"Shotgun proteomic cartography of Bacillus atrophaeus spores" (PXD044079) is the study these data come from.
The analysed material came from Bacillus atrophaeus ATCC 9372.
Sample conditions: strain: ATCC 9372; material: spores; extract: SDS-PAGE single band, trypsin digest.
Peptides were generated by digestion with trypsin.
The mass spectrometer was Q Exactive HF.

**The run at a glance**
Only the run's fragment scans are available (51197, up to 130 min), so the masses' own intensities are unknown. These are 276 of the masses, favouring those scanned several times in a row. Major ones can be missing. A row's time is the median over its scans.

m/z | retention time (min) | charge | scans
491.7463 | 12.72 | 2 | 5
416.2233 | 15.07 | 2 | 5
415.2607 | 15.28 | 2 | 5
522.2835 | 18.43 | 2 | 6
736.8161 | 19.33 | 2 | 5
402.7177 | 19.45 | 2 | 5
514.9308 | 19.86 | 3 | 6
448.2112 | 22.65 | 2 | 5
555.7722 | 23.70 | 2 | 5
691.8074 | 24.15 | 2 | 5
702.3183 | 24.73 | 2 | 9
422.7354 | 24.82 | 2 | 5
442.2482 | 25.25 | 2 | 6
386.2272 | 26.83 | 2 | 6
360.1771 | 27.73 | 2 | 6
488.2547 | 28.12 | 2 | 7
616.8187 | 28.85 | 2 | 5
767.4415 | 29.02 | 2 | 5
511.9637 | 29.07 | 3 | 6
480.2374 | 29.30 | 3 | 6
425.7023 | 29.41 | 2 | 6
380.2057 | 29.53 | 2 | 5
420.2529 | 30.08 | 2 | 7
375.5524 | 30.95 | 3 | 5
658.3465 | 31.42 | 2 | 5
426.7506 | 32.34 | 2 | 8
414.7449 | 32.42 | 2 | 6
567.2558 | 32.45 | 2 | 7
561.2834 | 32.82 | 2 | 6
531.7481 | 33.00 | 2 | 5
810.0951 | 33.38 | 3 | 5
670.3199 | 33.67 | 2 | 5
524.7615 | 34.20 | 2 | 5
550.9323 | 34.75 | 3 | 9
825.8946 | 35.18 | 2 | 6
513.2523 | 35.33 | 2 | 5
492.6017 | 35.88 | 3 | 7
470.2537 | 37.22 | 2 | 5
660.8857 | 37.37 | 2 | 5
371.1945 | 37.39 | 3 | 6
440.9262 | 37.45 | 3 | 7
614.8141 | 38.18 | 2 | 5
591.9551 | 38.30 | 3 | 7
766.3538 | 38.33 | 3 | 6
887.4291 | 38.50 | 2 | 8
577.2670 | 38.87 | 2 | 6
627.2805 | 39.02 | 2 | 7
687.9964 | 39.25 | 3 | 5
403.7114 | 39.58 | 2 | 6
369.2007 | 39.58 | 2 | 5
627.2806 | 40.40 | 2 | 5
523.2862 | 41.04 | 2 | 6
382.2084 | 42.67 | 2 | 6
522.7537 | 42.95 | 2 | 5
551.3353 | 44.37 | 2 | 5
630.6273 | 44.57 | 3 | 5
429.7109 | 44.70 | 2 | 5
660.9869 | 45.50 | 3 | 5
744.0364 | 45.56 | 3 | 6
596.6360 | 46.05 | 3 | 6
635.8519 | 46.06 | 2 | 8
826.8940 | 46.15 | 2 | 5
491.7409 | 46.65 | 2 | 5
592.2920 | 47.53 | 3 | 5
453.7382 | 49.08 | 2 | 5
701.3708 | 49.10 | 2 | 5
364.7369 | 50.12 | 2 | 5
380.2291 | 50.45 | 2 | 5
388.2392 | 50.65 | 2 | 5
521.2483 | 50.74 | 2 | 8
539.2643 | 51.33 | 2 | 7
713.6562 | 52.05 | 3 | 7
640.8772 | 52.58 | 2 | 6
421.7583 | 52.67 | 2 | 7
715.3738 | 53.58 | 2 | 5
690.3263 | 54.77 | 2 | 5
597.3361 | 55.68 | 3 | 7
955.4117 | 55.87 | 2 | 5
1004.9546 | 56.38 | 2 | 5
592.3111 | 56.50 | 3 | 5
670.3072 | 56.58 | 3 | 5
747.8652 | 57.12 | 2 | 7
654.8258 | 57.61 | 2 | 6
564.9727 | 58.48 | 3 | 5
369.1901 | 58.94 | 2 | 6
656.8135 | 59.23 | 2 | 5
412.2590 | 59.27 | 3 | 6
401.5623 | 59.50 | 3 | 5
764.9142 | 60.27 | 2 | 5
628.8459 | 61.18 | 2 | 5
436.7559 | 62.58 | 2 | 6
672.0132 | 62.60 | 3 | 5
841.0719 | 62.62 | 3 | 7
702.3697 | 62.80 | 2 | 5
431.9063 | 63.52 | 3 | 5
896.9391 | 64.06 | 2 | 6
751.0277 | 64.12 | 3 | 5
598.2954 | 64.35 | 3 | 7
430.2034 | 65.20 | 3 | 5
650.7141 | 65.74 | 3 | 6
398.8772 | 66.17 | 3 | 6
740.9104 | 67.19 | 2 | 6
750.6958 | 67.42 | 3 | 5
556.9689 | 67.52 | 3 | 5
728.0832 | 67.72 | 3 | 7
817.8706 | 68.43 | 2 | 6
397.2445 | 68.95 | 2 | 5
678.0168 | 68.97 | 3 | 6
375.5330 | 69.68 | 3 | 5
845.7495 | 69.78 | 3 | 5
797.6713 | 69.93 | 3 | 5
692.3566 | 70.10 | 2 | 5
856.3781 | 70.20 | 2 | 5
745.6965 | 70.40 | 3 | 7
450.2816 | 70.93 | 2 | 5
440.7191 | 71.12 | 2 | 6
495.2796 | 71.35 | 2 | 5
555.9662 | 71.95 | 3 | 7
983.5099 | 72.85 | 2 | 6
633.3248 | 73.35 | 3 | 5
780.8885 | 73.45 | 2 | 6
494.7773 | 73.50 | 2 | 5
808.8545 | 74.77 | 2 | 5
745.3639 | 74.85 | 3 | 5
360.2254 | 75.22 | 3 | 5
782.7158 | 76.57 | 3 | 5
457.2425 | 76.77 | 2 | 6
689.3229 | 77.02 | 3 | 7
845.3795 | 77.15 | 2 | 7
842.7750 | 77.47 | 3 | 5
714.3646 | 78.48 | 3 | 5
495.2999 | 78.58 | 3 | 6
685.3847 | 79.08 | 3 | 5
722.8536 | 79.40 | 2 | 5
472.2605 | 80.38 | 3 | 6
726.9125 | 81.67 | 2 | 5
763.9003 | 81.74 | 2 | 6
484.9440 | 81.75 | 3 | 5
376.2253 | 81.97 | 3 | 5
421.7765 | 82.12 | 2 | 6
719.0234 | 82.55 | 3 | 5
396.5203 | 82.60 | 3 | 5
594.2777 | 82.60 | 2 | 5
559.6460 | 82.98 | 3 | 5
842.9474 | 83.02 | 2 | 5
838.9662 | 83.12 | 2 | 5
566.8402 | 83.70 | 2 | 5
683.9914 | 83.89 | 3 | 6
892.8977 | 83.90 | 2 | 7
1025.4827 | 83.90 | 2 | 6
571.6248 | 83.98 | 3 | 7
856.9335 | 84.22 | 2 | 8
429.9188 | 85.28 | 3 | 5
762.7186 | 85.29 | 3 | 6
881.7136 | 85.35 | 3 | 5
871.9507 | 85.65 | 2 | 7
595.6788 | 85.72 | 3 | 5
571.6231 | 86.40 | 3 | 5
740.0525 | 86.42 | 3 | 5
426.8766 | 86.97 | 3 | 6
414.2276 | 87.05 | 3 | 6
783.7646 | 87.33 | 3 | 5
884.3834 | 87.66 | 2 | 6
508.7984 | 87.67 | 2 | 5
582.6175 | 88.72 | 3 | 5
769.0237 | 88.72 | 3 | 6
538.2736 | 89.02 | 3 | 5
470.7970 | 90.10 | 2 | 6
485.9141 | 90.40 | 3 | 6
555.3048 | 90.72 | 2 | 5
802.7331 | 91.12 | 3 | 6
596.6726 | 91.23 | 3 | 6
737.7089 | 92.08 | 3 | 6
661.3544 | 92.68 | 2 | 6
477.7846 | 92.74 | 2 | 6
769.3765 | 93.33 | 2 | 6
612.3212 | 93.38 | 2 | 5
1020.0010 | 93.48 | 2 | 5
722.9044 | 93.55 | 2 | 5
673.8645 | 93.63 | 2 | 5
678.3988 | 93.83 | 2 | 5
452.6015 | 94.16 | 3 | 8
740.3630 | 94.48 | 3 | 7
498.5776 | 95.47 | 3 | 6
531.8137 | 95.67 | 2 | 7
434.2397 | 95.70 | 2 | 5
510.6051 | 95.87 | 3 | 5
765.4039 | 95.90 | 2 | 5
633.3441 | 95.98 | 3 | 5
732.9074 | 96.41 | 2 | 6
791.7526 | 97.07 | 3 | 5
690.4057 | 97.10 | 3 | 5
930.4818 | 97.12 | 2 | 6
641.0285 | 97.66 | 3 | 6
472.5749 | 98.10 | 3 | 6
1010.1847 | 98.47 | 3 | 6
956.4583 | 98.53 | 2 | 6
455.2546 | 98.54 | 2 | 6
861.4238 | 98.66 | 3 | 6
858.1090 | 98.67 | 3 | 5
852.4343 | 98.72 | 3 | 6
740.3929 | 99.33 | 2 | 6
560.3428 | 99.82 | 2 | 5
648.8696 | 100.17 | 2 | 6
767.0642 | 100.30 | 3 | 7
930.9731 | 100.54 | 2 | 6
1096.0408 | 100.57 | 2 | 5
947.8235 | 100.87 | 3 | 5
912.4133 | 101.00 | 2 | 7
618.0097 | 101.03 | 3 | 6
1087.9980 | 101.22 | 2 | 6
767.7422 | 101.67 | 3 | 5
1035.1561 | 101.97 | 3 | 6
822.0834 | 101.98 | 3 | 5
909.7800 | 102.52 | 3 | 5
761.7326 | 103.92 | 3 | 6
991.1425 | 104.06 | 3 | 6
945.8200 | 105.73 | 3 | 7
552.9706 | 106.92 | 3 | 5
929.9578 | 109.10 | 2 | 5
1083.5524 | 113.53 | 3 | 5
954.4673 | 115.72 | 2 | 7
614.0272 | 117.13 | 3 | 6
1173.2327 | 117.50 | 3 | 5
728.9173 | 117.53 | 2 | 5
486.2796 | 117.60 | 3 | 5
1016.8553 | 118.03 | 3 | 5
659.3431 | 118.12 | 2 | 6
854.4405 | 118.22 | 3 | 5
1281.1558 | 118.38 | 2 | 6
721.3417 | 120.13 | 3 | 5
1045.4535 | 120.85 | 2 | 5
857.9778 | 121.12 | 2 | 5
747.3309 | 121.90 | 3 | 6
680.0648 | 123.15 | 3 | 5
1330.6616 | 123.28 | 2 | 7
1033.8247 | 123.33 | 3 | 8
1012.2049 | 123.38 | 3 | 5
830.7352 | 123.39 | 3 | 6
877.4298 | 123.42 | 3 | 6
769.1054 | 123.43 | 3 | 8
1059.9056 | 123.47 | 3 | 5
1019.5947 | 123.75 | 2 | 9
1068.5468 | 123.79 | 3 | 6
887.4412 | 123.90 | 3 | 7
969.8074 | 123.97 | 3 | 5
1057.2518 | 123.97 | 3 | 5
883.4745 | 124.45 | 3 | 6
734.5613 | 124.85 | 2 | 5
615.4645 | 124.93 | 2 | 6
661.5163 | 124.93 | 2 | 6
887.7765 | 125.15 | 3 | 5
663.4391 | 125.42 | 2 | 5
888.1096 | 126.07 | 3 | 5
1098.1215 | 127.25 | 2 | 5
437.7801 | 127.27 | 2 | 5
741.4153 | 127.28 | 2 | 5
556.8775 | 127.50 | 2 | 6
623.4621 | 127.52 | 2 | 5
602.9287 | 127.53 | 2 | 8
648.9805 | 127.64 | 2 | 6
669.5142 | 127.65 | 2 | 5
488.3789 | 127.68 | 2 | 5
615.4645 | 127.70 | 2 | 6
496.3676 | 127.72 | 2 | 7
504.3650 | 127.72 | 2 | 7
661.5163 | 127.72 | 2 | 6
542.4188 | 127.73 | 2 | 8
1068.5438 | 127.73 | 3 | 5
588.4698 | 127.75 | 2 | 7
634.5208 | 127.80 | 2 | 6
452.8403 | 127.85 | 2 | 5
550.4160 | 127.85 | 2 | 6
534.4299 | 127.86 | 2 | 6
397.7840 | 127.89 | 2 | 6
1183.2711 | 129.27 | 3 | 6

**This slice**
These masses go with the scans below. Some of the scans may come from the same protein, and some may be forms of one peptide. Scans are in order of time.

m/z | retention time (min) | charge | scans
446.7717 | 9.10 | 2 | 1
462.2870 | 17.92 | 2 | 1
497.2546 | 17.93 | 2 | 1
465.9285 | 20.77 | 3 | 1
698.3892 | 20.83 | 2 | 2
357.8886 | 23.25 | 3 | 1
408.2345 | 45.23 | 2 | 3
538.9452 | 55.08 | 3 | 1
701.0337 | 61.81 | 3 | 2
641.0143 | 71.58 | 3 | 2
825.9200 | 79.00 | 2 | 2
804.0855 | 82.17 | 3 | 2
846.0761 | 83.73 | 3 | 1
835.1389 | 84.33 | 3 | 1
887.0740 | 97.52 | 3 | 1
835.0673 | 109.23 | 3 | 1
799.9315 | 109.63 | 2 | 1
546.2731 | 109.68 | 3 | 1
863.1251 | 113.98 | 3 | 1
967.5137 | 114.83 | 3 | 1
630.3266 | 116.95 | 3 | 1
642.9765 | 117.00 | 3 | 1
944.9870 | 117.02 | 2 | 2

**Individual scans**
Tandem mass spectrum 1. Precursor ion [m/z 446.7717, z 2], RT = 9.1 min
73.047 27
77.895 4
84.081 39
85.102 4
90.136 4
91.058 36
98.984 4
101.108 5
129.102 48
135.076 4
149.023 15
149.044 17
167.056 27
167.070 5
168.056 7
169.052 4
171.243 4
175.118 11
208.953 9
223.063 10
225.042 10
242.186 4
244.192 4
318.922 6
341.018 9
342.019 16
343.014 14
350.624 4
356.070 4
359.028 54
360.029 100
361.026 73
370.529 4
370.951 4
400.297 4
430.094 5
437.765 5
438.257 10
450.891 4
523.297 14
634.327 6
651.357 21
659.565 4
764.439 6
Peak identities:
  84.08 imm K-NH3
  101.11 a1+
  175.12 y1+
  242.19 b2+
  437.77 parent-H2O++
  438.26 parent-NH3++
  523.30 y4+
  634.33 y5-NH3+
  651.36 y5+
  764.44 y6+
Candidate: KLQGYKR
Certainty: fairly high
From: Catabolite control protein A (BATR1942_12680, A0ABM5M003)

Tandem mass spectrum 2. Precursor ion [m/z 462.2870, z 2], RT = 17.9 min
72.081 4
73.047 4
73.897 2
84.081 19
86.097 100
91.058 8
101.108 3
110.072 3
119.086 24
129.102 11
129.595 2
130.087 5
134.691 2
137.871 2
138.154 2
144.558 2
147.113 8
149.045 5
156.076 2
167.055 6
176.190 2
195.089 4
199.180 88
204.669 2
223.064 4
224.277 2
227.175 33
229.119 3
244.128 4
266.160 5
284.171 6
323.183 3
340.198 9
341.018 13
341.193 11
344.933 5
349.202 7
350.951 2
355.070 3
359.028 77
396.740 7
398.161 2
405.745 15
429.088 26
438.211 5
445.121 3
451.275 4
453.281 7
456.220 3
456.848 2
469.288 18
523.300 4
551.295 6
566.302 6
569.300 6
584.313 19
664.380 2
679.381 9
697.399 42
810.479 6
Peak identities:
  84.08 imm K-NH3
  86.10 imm L/I
  101.11 imm K
  110.07 imm H
  129.10 y1-H2O+
  130.09 y1-NH3+
  147.11 y1+
  195.09 int(GH)
  199.18 a2+
  227.18 b2+
  229.12 int(ID)
  244.13 int(DK)
  266.16 y2-H2O+
  284.17 y2+
  323.18 y3-H2O+
  340.20 y6-H2O++
  341.19 y3+
  349.20 y6++
  396.74 y7-H2O++
  405.75 y7++
  438.21 int(DKGH)
  451.28 y4-H2O+
  453.28 parent-H2O++
  469.29 y4+
  566.30 y5-H2O+
  584.31 y5+
  679.38 y6-H2O+
  697.40 y6+
  810.48 y7+
Candidate: LLIDKGHK
Certainty: high
From: Catabolite control protein A (BATR1942_12680, A0ABM5M003)

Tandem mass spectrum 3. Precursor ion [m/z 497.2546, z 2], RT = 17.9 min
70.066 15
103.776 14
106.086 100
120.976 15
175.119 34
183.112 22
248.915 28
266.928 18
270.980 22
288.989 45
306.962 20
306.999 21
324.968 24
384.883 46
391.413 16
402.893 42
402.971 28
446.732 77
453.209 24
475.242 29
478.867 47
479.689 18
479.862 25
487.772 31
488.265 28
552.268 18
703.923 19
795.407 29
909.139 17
Peak identities:
  70.07 imm P
  175.12 y1+
  446.73 y7++
  453.21 y3+
  552.27 y4+
  795.41 y6+
Candidate: TPDKVYDR
Certainty: high
From: Two-component response regulator (BATR1942_09440, A0ABM5LYA2)

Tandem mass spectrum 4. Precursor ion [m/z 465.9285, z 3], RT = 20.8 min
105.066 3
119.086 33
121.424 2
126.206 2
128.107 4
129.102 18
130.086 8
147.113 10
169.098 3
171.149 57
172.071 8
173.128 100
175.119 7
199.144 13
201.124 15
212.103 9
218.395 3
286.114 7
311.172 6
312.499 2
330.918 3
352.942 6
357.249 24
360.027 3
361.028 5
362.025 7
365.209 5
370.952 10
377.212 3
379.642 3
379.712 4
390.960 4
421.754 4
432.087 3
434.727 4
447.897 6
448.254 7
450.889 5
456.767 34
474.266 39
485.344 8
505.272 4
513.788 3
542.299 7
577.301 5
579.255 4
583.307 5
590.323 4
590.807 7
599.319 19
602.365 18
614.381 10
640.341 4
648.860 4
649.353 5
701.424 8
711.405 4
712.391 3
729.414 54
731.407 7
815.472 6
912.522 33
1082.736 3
Peak identities:
  171.15 a2+
  175.12 y1+
  199.14 b2+
  286.11 int(NGN)
  311.17 int(PNV)
  377.21 y3+
  448.25 y8-NH3++
  456.77 y8++
  474.27 y4+
  505.27 y9-NH3++
  513.79 y9++
  542.30 y10++
  590.32 y11-H2O++
  590.81 y11-NH3++
  599.32 y11++
  602.37 y5+
  640.34 y12-NH3++
  648.86 y12++
  701.42 y6+
  815.47 y7+
  912.52 y8+
Candidate: VVNGNPNVKPTTR
Certainty: high
From: Catabolite control protein A (BATR1942_12680, A0ABM5M003)

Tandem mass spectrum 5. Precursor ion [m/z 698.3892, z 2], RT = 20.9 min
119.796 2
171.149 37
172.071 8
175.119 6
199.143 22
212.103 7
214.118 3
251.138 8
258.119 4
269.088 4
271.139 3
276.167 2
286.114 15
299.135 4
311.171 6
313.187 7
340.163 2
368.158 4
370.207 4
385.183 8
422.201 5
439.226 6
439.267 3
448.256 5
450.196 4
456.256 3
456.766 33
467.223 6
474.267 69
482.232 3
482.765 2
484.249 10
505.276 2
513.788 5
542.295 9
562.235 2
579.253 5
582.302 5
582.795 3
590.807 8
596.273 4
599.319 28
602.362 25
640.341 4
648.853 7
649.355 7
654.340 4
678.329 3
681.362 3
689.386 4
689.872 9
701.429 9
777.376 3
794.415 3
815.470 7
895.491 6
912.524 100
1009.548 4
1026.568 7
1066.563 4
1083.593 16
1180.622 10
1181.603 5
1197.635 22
The same neutral mass as scan 4, at another charge and at about the same time. The peaks in common include that scan's y6+, y7+, y8+, y8++, y9++, y10++, y11++ and y12++.
Peak identities:
  171.15 a2+
  172.07 int(NG)
  175.12 y1+
  199.14 b2+
  212.10 int(NP)
  214.12 int(VN)
  271.14 int(VNG)
  276.17 y2+
  286.11 int(NGN)
  311.17 int(PNV)
  313.19 b3+
  370.21 b4+
  385.18 int(VNGN)
  439.27 int(PNVK)
  448.26 y8-NH3++
  456.26 y4-H2O+
  456.77 y8++
  467.22 b5-NH3+
  474.27 y4+
  484.25 b5+
  505.28 y9-NH3++
  513.79 y9++
  542.30 y10++
  590.81 y11-NH3++
  599.32 y11++
  602.36 y5+
  640.34 y12-NH3++
  648.85 y12++
  649.36 y12++ isotope
  689.39 parent-H2O++
  689.87 parent-NH3++
  701.43 y6+
  794.42 b8+
  815.47 y7+
  895.49 y8-NH3+
  912.52 y8+
  1009.55 y9-NH3+
  1026.57 y9+
  1066.56 y10-NH3+
  1083.59 y10+
  1197.64 y11+
Candidate: VVNGNPNVKPTTR
Certainty: high
From: Catabolite control protein A (BATR1942_12680, A0ABM5M003)

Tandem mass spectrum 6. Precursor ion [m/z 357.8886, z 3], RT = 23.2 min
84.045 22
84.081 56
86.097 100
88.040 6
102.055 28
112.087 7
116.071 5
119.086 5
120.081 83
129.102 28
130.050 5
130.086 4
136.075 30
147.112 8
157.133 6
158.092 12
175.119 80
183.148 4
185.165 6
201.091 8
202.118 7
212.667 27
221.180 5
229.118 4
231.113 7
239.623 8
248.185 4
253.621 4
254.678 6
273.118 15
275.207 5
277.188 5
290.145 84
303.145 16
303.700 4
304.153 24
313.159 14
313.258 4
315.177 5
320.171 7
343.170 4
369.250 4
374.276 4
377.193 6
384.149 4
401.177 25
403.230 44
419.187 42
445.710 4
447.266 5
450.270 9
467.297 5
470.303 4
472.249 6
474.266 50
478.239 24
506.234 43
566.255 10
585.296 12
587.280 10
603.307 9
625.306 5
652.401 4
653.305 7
Peak identities:
  84.05 imm E-H2O
  84.08 imm K-NH3
  86.10 imm L/I
  88.04 imm D
  102.06 imm E
  112.09 imm R-NH3
  129.10 b2++
  158.09 y1-NH3+
  175.12 y1+
  202.12 y3++
  229.12 int(ID)
  273.12 y2-NH3+
  290.15 y2+
  403.23 y3+
  474.27 y4+
  585.30 y5-H2O+
  603.31 y5+
  652.40 b6-NH3+
Candidate: KKVLEAIDR
Certainty: high
From: Catabolite control protein A (BATR1942_12680, A0ABM5M003)
Likely also present: YRGEFEDR (3+), giving b2+ 320.17, b3+ 377.19, y3+ 419.19, b4+ 506.23, y4+ 566.26, b5+ 653.31

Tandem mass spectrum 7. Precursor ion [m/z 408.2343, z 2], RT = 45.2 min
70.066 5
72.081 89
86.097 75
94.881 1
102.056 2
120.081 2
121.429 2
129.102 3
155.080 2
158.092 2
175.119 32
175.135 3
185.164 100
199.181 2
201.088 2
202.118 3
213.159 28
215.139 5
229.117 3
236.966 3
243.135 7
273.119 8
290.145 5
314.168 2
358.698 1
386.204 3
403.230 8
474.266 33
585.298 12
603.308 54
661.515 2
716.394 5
Relative to scan 6, this peptide measures about 256.19 Da lighter. Shared peaks include scan 6's y1+, y2+, y3+, y4+ and y5+.
Peak identities:
  72.08 imm V
  86.10 imm L/I
  102.06 imm E
  158.09 y1-NH3+
  175.12 y1+
  185.16 a2+
  201.09 int(EA)
  213.16 b2+
  215.14 int(LE-CO)
  229.12 int(ID)
  243.14 int(LE)
  273.12 y2-NH3+
  290.15 y2+
  314.17 int(LEA)
  358.70 y6++
  386.20 y3-NH3+
  403.23 y3+
  474.27 y4+
  585.30 y5-H2O+
  603.31 y5+
  716.39 y6+
Candidate: VLEAIDR
Certainty: high
From: Catabolite control protein A (BATR1942_12680, A0ABM5M003)

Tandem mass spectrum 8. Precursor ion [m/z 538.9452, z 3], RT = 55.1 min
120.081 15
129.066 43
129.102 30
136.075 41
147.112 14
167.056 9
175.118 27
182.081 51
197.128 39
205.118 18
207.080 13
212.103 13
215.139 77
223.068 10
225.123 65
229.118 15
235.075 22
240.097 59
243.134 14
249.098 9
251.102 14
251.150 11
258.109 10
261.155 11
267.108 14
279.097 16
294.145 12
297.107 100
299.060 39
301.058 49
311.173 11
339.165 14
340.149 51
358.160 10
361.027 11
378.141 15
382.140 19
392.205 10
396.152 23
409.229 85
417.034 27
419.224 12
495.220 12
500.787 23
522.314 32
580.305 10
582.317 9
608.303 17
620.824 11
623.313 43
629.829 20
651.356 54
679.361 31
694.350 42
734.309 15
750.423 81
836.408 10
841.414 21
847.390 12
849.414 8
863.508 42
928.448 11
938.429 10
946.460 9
Peak identities:
  175.12 y1+
  205.12 y3++
  240.10 b2-H2O+
  258.11 b2+
  339.17 b3-H2O+
  340.15 b3-NH3+
  358.16 int(VEE)
  378.14 int(EEH-H2O)
  392.21 y3-NH3+
  396.15 int(EEH)
  409.23 y3+
  495.22 int(VEEH)
  500.79 y8++
  522.31 y4+
  620.82 y10-H2O++
  629.83 y10++
  651.36 y5+
  679.36 y11++
  734.31 b6-H2O+
  750.42 y6+
  847.39 b7-H2O+
  863.51 y7+
  946.46 b8-H2O+
Candidate: EQVEEHIVELPHR
Certainty: high
From: Catabolite control protein A (BATR1942_12680, A0ABM5M003)

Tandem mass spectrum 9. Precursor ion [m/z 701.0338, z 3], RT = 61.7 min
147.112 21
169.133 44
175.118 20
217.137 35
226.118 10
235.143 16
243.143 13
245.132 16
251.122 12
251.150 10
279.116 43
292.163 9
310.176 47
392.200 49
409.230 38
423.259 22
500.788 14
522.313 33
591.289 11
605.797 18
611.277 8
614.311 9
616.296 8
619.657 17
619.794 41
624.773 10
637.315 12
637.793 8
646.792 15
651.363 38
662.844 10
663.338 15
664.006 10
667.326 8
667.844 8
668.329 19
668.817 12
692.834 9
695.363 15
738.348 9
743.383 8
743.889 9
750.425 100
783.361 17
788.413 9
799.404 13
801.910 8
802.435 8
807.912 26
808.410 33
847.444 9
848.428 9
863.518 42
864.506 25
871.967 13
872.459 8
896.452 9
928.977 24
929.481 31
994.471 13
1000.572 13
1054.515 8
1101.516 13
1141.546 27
Against scan 8, this peptide measures about 486.27 Da heavier. The peaks in common include scan 8's y1+, y3+, y4+, y5+, y6+, y7+ and y8++.
Peak identities:
  175.12 y1+
  217.14 a2+
  243.14 int(NK)
  245.13 b2+
  251.15 int(HI)
  392.20 y3-NH3+
  409.23 y3+
  423.26 y7-H2O++
  500.79 y8++
  522.31 y4+
  611.28 b10-NH3++
  619.66 y15+++
  619.79 b10++
  651.36 y5+
  663.34 y16+++
  667.33 b11-H2O++
  695.36 parent-NH3+++
  743.38 y12++
  743.89 y12++ isotope
  750.43 y6+
  799.40 y13-NH3++
  807.91 y13++
  808.41 y13++ isotope
  863.52 y7+
  871.97 y14++
  928.98 y15++
  929.48 y15++ isotope
  1000.57 y8+
  1101.52 b9+
Candidate: LMNKEQVEEHIVELPHR
Certainty: high
From: Catabolite control protein A (BATR1942_12680, A0ABM5M003)

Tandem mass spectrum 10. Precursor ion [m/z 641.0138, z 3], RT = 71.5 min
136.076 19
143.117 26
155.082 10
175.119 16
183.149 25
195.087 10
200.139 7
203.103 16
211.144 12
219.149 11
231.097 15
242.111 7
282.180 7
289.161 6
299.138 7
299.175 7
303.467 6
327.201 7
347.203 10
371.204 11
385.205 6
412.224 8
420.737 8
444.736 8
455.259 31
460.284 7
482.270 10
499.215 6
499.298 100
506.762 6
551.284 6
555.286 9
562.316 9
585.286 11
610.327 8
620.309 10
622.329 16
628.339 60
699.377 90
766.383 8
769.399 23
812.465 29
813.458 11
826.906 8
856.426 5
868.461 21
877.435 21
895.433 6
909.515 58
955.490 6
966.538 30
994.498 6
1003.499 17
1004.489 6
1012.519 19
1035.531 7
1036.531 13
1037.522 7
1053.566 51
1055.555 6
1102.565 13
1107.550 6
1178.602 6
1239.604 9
Peak identities:
  155.08 int(GP)
  175.12 y1+
  183.15 int(PL-CO)
  195.09 b2+
  211.14 int(PL)
  242.11 int(SGP)
  282.18 int(PLA)
  289.16 y2+
  385.21 b7++
  455.26 y8++
  482.27 y4-NH3+
  499.30 y4+
  506.76 b10++
  555.29 b11++
  610.33 y5-H2O+
  622.33 b6+
  628.34 y5+
  699.38 y6+
  769.40 b7+
  812.47 y7+
  868.46 b8+
  909.52 y8+
  955.49 b9+
  966.54 y9+
  994.50 b10-H2O+
  1012.52 b10+
  1036.53 y10-NH3+
  1053.57 y10+
Candidate: GHKDIAFVSGPLAEPINR
Certainty: high
From: Catabolite control protein A (BATR1942_12680, A0ABM5M003)
Likely also present: GITGENLHVDSGFHITAR (3+), giving y3+ 347.20, y4+ 460.28, y9+ 1003.50, y10+ 1102.57

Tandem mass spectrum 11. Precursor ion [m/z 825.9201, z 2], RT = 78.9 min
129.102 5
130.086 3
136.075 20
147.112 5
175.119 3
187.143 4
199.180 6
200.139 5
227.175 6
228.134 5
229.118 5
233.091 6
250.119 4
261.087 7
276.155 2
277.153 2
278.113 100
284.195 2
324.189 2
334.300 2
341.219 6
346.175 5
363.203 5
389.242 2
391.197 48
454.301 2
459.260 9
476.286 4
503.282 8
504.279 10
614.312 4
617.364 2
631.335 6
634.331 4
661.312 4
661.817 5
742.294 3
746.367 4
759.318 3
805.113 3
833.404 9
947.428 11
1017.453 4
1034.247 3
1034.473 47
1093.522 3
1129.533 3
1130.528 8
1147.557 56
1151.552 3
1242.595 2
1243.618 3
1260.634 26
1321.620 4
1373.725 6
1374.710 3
Peak identities:
  129.10 y1-H2O+
  130.09 y1-NH3+
  136.08 imm Y
  147.11 y1+
  199.18 int(II-CO)
  200.14 int(NI-CO)
  227.18 int(II)
  228.13 int(NI)
  250.12 a2+
  261.09 b2-NH3+
  276.16 y2+
  278.11 b2+
  341.22 int(NII)
  363.20 a3+
  389.24 y3+
  391.20 b3+
  454.30 int(NIIL)
  476.29 a4+
  503.28 y4+
  504.28 b4+
  614.31 y5-NH3+
  617.36 b5+
  631.34 y5+
  746.37 y6+
  833.40 y7+
  1017.45 y9-NH3+
  1034.47 y9+
  1147.56 y10+
  1243.62 y11-NH3+
  1260.63 y11+
  1373.73 y12+
Candidate: YNIILSNSDQNLEK
Certainty: high
From: Catabolite control protein A (BATR1942_12680, A0ABM5M003)

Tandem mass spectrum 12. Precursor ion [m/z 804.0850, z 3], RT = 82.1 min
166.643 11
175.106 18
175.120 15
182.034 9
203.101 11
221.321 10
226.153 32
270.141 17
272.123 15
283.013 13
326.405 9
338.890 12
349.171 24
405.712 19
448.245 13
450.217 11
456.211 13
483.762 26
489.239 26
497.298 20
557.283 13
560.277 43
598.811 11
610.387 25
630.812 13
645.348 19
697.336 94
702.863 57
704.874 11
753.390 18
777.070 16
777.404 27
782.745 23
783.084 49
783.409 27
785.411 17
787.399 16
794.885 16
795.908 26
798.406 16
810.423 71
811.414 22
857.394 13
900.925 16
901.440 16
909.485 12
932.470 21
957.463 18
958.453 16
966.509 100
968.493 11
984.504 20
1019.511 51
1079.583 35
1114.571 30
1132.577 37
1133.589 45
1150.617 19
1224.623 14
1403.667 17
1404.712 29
Peak identities:
  175.12 y1+
  226.15 b2+
  270.14 int(PTA)
  349.17 y6++
  405.71 y7++
  483.76 y9++
  489.24 y4+
  497.30 b5+
  557.28 b11++
  560.28 y5+
  610.39 b6+
  630.81 b12++
  697.34 y6+
  782.75 parent-CH4SO+++
  783.08 parent-CH4SO+++ isotope
  798.41 parent-NH3+++
  810.42 y7+
  857.39 y16++
  900.93 y17++
  909.49 y8+
  957.46 y18++
  966.51 y9+
  1079.58 y10+
  1132.58 y22-H2O++
  1133.59 y11-NH3+
  1150.62 y11+
Candidate: KPTAVLSATDEM(+15.99)ALGVIHAAQDR
Certainty: high
From: Catabolite control protein A (BATR1942_12680, A0ABM5M003)

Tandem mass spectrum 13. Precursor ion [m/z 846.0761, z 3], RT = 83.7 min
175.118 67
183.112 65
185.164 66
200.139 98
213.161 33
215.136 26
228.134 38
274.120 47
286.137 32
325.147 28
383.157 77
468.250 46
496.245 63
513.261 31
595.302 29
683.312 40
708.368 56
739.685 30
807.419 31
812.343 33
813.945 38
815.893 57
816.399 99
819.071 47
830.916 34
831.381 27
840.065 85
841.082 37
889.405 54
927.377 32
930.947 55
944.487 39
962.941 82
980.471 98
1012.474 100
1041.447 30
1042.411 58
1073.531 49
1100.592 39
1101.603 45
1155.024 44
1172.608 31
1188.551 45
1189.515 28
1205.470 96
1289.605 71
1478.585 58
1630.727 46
Peak identities:
  175.12 y1+
  200.14 a2+
  215.14 int(IT)
  228.13 b2+
  286.14 int(DGI)
  325.15 b3-H2O+
  383.16 b4-NH3+
  496.25 b5-NH3+
  513.26 b5+
  595.30 b6-NH3+
  708.37 y5+
  807.42 y6+
  815.89 y14++
  816.40 y14++ isotope
  840.07 parent-H2O+++
  889.41 y15++
  930.95 y16-CH4SO++
  944.49 y7+
  962.94 y16++
  980.47 y17-CH4SO++
  1012.47 y17++
  1073.53 y8+
  1155.02 y20++
  1188.55 y9+
  1289.61 y10+
Candidate: QVDGIVFM(+15.99)GGNITDEHVEEFKR
Certainty: high
From: Catabolite control protein A (BATR1942_12680, A0ABM5M003)

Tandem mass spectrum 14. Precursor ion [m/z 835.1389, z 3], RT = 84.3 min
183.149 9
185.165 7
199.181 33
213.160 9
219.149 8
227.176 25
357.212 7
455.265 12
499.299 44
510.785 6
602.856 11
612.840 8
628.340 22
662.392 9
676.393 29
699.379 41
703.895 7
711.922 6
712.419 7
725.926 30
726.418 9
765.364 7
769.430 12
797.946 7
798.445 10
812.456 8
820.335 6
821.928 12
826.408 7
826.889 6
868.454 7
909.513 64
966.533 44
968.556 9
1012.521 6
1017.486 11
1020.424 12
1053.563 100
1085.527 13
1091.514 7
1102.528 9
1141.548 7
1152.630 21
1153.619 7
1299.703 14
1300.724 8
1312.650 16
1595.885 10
Compared with scan 10, the neutral mass is about 582.38 Da heavier. Shared peaks include scan 10's y4+, y5+, y6+, y7+, y8+, y8++, y9+ and y10+. Shifted by that mass, divided by the ion's charge: that scan's b7++ to 676.39 (b12++ here), b10++ to 797.95 (b15++ here).
Peak identities:
  199.18 a2+
  227.18 b2+
  357.21 int(IDK)
  455.27 y8++
  499.30 y4+
  510.79 b9++
  602.86 b11++
  628.34 y5+
  676.39 b12++
  699.38 y6+
  725.93 b13++
  769.43 b14++
  797.95 b15++
  798.45 b15++ isotope
  812.46 y7+
  909.51 y8+
  966.53 y9+
  1053.56 y10+
  1152.63 y11+
  1299.70 y12+
Candidate: LLIDKGHKDIAFVSGPLAEPINR
Certainty: high
From: Catabolite control protein A (BATR1942_12680, A0ABM5M003)

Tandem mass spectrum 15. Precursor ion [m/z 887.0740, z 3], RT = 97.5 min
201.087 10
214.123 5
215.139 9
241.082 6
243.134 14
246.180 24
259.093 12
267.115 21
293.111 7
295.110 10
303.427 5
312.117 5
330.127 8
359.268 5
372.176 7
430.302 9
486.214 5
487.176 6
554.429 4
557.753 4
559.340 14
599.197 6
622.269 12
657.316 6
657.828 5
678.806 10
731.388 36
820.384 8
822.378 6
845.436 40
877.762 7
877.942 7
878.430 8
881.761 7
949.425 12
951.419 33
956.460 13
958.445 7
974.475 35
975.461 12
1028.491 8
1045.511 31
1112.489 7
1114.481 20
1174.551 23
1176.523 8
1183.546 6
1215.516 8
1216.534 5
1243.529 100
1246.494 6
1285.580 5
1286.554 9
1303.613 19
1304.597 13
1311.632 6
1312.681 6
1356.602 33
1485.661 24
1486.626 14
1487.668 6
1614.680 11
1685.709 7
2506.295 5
Peak identities:
  201.09 int(EA)
  215.14 int(LE-CO)
  241.08 int(EE-H2O)
  243.13 int(LE)
  246.18 y2+
  259.09 int(EE)
  267.12 a2+
  293.11 int(EY)
  295.11 b2+
  312.12 int(EEA-H2O)
  330.13 int(EEA)
  359.27 y3+
  372.18 int(EIE)
  430.30 y4+
  557.75 b8++
  559.34 y5+
  622.27 b9++
  678.81 b10++
  731.39 y7+
  822.38 b6+
  845.44 y8+
  951.42 b7+
  956.46 y9-H2O+
  974.48 y9+
  1028.49 y10-NH3+
  1045.51 y10+
  1114.48 b8+
  1174.55 y11+
  1243.53 b9+
  1285.58 y12-H2O+
  1286.55 y12-NH3+
  1303.61 y12+
  1356.60 b10+
  1485.66 b11+
  1614.68 b12+
  1685.71 b13+
Candidate: MYLEREEYEIEEAENGDEAIVK
Certainty: high
From: Two-component response regulator (BATR1942_09440, A0ABM5LYA2)

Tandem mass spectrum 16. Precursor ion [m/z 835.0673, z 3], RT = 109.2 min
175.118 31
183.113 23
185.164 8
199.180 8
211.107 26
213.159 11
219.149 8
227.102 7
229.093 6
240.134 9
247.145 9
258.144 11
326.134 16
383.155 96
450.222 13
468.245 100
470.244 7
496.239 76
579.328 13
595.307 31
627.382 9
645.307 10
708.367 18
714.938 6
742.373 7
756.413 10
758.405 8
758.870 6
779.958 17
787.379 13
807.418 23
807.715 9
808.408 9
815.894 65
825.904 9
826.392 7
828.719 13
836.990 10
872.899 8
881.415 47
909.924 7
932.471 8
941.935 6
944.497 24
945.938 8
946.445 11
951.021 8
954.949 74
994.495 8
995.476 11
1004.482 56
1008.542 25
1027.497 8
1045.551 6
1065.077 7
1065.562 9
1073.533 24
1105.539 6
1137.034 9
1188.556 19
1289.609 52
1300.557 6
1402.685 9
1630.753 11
Compared with scan 13, this peptide measures about 33.03 Da lighter. The peaks in common include scan 13's y1+, y5+, y7+, y8+, y9+, y10+ and y14++.
Peak identities:
  175.12 y1+
  183.11 a2+
  185.16 int(IV-CO)
  211.11 b2+
  213.16 int(IV)
  219.15 int(VF-CO)
  229.09 int(GGN)
  247.15 int(VF)
  326.13 b3+
  383.16 b4+
  468.25 a5+
  496.24 b5+
  579.33 y4+
  595.31 b6+
  645.31 y10++
  708.37 y5+
  742.37 b7+
  758.87 y12++
  787.38 y13++
  815.89 y14++
  872.90 y15-NH3++
  881.42 y15++
  944.50 y7+
  945.94 y16-H2O++
  946.45 y16-H2O++ isotope
  954.95 y16++
  995.48 y17-H2O++
  1004.48 y17++
  1073.53 y8+
  1188.56 y9+
  1289.61 y10+
  1402.69 y11+
Candidate: (-17.03)-QVDGIVFMGGNITDEHVEEFKR
Certainty: high
From: Catabolite control protein A (BATR1942_12680, A0ABM5M003)

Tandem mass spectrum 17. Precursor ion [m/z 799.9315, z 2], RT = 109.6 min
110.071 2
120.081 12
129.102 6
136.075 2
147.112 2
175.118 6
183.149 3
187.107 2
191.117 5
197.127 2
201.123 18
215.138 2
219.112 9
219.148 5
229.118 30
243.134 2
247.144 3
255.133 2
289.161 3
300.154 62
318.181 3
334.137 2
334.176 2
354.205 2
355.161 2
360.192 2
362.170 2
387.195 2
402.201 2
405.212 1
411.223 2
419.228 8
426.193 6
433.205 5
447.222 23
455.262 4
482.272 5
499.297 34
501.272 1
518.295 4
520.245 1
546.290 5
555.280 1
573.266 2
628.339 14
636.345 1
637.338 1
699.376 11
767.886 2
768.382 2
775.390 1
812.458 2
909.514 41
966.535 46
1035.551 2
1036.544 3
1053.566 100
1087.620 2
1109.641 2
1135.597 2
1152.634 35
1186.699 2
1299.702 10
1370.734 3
Compared with scan 10, the neutral mass is about 322.17 Da lighter. Recurring here: scan 10's y4+, y5+, y6+, y7+, y8+, y8++, y9+ and y10+. Shifted by that mass: that scan's b6+ to 300.15 (b3+ here), b7+ to 447.22 (b4+ here), b8+ to 546.29 (b5+ here).
Peak identities:
  120.08 imm F
  175.12 y1+
  187.11 int(VS)
  191.12 int(AF-CO)
  201.12 a2+
  219.11 int(AF)
  219.15 int(FV-CO)
  229.12 b2+
  247.14 int(FV)
  289.16 y2+
  300.15 b3+
  318.18 int(AFV)
  334.18 int(FVS)
  405.21 int(AFVS)
  411.22 int(PLAE)
  419.23 a4+
  447.22 b4+
  455.26 y8++
  482.27 y4-NH3+
  499.30 y4+
  518.30 a5+
  546.29 b5+
  628.34 y5+
  699.38 y6+
  812.46 y7+
  909.51 y8+
  966.54 y9+
  1035.55 y10-H2O+
  1036.54 y10-NH3+
  1053.57 y10+
  1152.63 y11+
  1299.70 y12+
  1370.73 y13+
Candidate: DIAFVSGPLAEPINR
Certainty: high
From: Catabolite control protein A (BATR1942_12680, A0ABM5M003)

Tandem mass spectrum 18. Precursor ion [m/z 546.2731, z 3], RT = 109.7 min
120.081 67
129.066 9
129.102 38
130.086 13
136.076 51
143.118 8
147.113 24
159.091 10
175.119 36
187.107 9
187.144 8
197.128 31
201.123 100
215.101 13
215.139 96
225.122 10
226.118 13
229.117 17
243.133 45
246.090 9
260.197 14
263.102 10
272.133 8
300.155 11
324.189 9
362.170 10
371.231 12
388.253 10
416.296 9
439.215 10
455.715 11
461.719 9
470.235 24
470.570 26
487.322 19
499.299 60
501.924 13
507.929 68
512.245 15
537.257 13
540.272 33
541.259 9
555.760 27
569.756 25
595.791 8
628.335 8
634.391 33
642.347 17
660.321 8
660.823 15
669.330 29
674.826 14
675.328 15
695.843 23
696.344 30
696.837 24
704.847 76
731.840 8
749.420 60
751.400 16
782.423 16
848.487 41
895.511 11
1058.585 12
Peak identities:
  120.08 imm F
  175.12 y1+
  201.12 a2+
  229.12 b2+
  272.13 y2-NH3+
  300.16 b3+
  470.24 y13+++
  470.57 y13+++ isotope
  499.30 y4+
  507.93 y14+++
  537.26 y10-H2O++
  540.27 parent-H2O+++
  595.79 y11++
  660.32 y12-H2O++
  660.82 y12-NH3++
  669.33 y12++
  695.84 y13-H2O++
  696.34 y13-NH3++
  704.85 y13++
Candidate: DIAFVSGPLAEPINR and a calcium ion in place of two protons (+37.947 Da), position not fixed by the fragments
Certainty: very low
From: Catabolite control protein A (BATR1942_12680, A0ABM5M003), if the peptide is right

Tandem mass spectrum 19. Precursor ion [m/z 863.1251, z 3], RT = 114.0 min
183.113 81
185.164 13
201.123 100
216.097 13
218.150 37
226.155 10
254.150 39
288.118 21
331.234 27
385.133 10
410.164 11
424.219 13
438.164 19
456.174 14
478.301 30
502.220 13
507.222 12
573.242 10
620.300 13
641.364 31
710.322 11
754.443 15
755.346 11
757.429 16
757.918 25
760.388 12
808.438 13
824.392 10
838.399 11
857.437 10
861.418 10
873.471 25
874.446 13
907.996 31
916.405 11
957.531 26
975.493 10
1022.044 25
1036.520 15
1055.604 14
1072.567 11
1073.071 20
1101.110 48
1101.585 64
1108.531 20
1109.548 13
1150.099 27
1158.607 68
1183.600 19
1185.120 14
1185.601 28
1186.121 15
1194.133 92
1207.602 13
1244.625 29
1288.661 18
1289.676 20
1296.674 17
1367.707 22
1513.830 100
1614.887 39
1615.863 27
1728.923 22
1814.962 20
Peak identities:
  183.11 b2-H2O+
  201.12 b2+
  218.15 y2+
  226.16 int(PK)
  254.15 b3-H2O+
  288.12 int(TAD)
  331.23 y3+
  424.22 int(LYF)
  478.30 y4+
  641.36 y5+
  754.44 y6+
  755.35 b8-H2O+
  757.43 y12++
  760.39 int(PKEYEL)
  857.44 parent-NH3+++
  908.00 y15++
  957.53 y16++
  1022.04 y17++
  1072.57 y18++
  1073.07 y18++ isotope
  1101.11 y19++
  1150.10 y20-NH3++
  1158.61 y20++
  1185.12 y21-H2O++
  1185.60 b21++
  1194.13 y21++
  1244.63 y22++
  1288.66 y10+
  1513.83 y12+
  1614.89 y13+
  1814.96 y15+
Candidate: VTADGTEVSLTPKEYELLYFLAK
Certainty: high
From: Two-component response regulator (BATR1942_09440, A0ABM5LYA2)

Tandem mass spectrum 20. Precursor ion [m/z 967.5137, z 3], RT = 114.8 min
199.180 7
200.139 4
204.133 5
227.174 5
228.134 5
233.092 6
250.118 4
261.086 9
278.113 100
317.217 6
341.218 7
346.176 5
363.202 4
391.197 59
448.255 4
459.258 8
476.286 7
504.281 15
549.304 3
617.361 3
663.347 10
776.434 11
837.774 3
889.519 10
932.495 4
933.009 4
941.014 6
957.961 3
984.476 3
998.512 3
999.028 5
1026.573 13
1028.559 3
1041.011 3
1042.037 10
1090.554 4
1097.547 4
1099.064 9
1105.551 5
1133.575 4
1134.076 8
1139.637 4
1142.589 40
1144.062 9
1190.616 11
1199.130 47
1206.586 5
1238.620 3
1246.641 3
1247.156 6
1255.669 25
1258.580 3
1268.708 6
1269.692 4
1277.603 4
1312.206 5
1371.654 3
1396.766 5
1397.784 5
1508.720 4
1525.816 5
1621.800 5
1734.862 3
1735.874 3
Compared with scan 11, this peptide measures about 1249.69 Da heavier. The peaks in common include that scan's b2+, b3+, b4+ and b5+. Shifted by that mass: that scan's y2+ to 1525.82 (y13+ here).
Peak identities:
  199.18 int(II-CO)
  200.14 int(NI-CO)
  204.13 y2+
  227.17 int(II)
  228.13 int(NI)
  250.12 a2+
  261.09 b2-NH3+
  278.11 b2+
  317.22 y3+
  341.22 int(NII)
  346.18 int(TML)
  363.20 a3+
  391.20 b3+
  448.26 y4+
  476.29 a4+
  504.28 b4+
  549.30 y5+
  617.36 b5+
  663.35 y6+
  776.43 y7+
  889.52 y8+
  932.50 y16-NH3++
  941.01 y16++
  998.51 y17++
  1026.57 y9+
  1042.04 y18++
  1090.55 y19-NH3++
  1099.06 y19++
  1133.58 y20-H2O++
  1134.08 y20-NH3++
  1142.59 y20++
  1190.62 y21-NH3++
  1199.13 y21++
  1246.64 y22-H2O++
  1247.16 y22-NH3++
  1255.67 y22++
  1268.71 y11+
  1312.21 y23++
  1525.82 y13+
Candidate: YNIILSNSDQNLEKELHLLNTMLGK
Certainty: high
From: Catabolite control protein A (BATR1942_12680, A0ABM5M003)

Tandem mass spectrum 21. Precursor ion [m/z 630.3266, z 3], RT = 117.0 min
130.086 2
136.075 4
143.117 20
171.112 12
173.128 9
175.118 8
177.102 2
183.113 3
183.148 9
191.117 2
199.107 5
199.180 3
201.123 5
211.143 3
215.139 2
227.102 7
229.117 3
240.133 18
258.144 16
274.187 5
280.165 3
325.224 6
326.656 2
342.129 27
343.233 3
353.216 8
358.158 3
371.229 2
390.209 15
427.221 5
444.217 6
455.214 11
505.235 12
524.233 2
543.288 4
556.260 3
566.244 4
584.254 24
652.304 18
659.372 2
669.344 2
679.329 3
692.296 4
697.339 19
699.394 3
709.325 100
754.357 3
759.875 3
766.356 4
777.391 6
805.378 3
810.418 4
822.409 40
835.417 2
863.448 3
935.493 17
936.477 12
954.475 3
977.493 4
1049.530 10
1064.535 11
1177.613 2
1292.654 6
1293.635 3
Peak identities:
  143.12 a2+
  171.11 b2+
  173.13 int(LS-CO)
  175.12 y1+
  183.11 int(LS-H2O)
  183.15 int(IP-CO)
  199.11 int(PE-CO)
  201.12 int(LS)
  211.14 int(IP)
  227.10 int(PE)
  229.12 int(DL)
  240.13 b3-H2O+
  258.14 b3+
  326.66 y5++
  342.13 int(PED)
  343.23 a4+
  353.22 b4-H2O+
  358.16 int(EDL)
  371.23 b4+
  390.21 y3+
  427.22 int(SIPE)
  455.21 int(IPED)
  505.24 y4+
  584.25 int(PEDLE)
  652.30 y5+
  692.30 y6-NH3+
  697.34 int(PEDLEI)
  709.33 y6+
  759.88 y13++
  805.38 y7-NH3+
  822.41 y7+
  935.49 y8+
  954.48 b9+
  1064.54 y9+
  1177.61 y10+
  1292.65 y11+
Candidate: GLSIPEDLEIIGFDNTR
Certainty: high
From: Catabolite control protein A (BATR1942_12680, A0ABM5M003)

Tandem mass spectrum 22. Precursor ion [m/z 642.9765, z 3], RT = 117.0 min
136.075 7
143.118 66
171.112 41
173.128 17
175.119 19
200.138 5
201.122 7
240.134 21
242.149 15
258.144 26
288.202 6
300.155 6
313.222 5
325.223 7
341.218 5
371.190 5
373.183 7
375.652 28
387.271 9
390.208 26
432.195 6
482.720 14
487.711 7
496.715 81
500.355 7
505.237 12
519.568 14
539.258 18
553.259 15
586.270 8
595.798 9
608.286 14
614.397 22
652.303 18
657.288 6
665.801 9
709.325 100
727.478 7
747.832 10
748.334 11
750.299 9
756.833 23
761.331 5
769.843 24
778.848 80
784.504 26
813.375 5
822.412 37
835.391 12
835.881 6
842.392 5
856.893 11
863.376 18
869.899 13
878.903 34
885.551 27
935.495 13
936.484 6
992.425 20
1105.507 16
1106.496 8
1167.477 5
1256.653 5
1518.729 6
Relative to scan 21, this peptide measures about 37.95 Da heavier. Recurring here: that scan's b3+, y1+, y3+, y4+, y5+, y6+, y7+ and y8+. Shifted by that mass, divided by the ion's charge: that scan's b9+ to 992.43, y13++ to 778.85.
Peak identities:
  143.12 a2+
  171.11 b2+
  173.13 int(LS-CO)
  175.12 y1+
  201.12 int(LS)
  240.13 b3-H2O+
  258.14 b3+
  373.18 y3-NH3+
  390.21 y3+
  505.24 y4+
  586.27 y15+++
  652.30 y5+
  709.33 y6+
  750.30 b7+
  769.84 y13-H2O++
  778.85 y13++
  822.41 y7+
  835.39 y14++
  863.38 b8+
  869.90 y15-H2O++
  878.90 y15++
  935.50 y8+
  992.43 b9+
  1105.51 b10+
Candidate: GLSIPEDLEIIGFDNTR with a calcium ion in place of two protons (+37.947 Da) (unlocalised)
Certainty: fairly high
From: Catabolite control protein A (BATR1942_12680, A0ABM5M003)

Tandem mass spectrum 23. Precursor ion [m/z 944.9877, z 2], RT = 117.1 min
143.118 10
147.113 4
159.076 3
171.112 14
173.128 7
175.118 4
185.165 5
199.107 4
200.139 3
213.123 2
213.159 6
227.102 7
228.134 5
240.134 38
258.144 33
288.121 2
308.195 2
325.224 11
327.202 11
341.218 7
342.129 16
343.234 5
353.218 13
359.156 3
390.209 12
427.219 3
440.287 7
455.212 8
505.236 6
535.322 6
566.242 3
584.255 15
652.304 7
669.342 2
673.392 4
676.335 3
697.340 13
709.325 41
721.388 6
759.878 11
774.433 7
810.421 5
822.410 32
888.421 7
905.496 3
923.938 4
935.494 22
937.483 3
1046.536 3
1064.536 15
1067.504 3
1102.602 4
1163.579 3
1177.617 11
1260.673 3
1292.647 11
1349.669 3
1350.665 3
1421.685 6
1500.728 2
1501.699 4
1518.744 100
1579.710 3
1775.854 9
Same neutral mass as scan 21, at another charge and at about the same time. Shared peaks include scan 21's y5+, y6+, y7+, y8+, y9+, y10+, y11+ and y13++.
Peak identities:
  143.12 a2+
  171.11 b2+
  175.12 y1+
  199.11 int(PE-CO)
  227.10 int(PE)
  240.13 b3-H2O+
  258.14 b3+
  342.13 int(PED)
  353.22 b4-H2O+
  390.21 y3+
  427.22 int(SIPE)
  455.21 int(IPED)
  505.24 y4+
  584.26 int(PEDLE)
  652.30 y5+
  697.34 int(PEDLEI)
  709.33 y6+
  759.88 y13++
  822.41 y7+
  935.49 y8+
  1064.54 y9+
  1177.62 y10+
  1292.65 y11+
  1421.69 y12+
  1500.73 y13-H2O+
  1518.74 y13+
Candidate: GLSIPEDLEIIGFDNTR
Certainty: high
From: Catabolite control protein A (BATR1942_12680, A0ABM5M003)

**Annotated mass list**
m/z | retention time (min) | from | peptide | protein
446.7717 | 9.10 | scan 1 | KLQGYKR | Catabolite control protein A (A0ABM5M003)
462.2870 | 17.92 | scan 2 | LLIDKGHK | Catabolite control protein A (A0ABM5M003)
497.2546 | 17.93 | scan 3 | TPDKVYDR | Two-component response regulator (A0ABM5LYA2)
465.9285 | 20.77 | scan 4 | VVNGNPNVKPTTR | Catabolite control protein A (A0ABM5M003)
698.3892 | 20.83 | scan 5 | VVNGNPNVKPTTR | Catabolite control protein A (A0ABM5M003)
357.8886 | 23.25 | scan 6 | KKVLEAIDR | Catabolite control protein A (A0ABM5M003)
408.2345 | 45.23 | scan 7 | VLEAIDR | Catabolite control protein A (A0ABM5M003)
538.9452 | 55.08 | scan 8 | EQVEEHIVELPHR | Catabolite control protein A (A0ABM5M003)
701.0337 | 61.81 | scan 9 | LMNKEQVEEHIVELPHR | Catabolite control protein A (A0ABM5M003)
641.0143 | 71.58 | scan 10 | GHKDIAFVSGPLAEPINR | Catabolite control protein A (A0ABM5M003)
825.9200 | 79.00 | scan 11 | YNIILSNSDQNLEK | Catabolite control protein A (A0ABM5M003)
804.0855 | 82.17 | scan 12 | KPTAVLSATDEM(+15.99)ALGVIHAAQDR | Catabolite control protein A (A0ABM5M003)
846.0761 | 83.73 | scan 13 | QVDGIVFM(+15.99)GGNITDEHVEEFKR | Catabolite control protein A (A0ABM5M003)
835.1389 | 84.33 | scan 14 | LLIDKGHKDIAFVSGPLAEPINR | Catabolite control protein A (A0ABM5M003)
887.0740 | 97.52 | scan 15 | MYLEREEYEIEEAENGDEAIVK | Two-component response regulator (A0ABM5LYA2)
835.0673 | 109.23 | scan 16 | (-17.03)-QVDGIVFMGGNITDEHVEEFKR | Catabolite control protein A (A0ABM5M003)
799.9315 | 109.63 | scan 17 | DIAFVSGPLAEPINR | Catabolite control protein A (A0ABM5M003)
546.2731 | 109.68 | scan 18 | DIAFVSGPLAEPINR, carrying a calcium ion in place of two protons (+37.947 Da) at an undetermined site (only a guess) | Catabolite control protein A (A0ABM5M003), if the peptide is right
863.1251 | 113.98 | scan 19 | VTADGTEVSLTPKEYELLYFLAK | Two-component response regulator (A0ABM5LYA2)
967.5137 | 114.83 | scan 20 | YNIILSNSDQNLEKELHLLNTMLGK | Catabolite control protein A (A0ABM5M003)
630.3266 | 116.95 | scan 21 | GLSIPEDLEIIGFDNTR | Catabolite control protein A (A0ABM5M003)
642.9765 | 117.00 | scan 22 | GLSIPEDLEIIGFDNTR plus a calcium ion in place of two protons (+37.947 Da), site not determined | Catabolite control protein A (A0ABM5M003)
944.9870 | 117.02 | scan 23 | GLSIPEDLEIIGFDNTR | Catabolite control protein A (A0ABM5M003)

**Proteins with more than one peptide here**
- Scans 1, 2, 4, 5, 6, 7, 8, 9, 10, 11, 12, 13, 14, 16, 17, 20, 21, 22 and 23: 15 peptides of Catabolite control protein A (BATR1942_12680, A0ABM5M003). These scans cover residues 23-44, 92-138, 172-194, 197-203, 240-279 and 309-325 of its 334 residues. Scan 18 may belong here too.
- Scans 3, 15 and 19: 3 peptides of Two-component response regulator (BATR1942_09440, A0ABM5LYA2). These scans cover residues 24-45 and 154-184 of its 240 residues.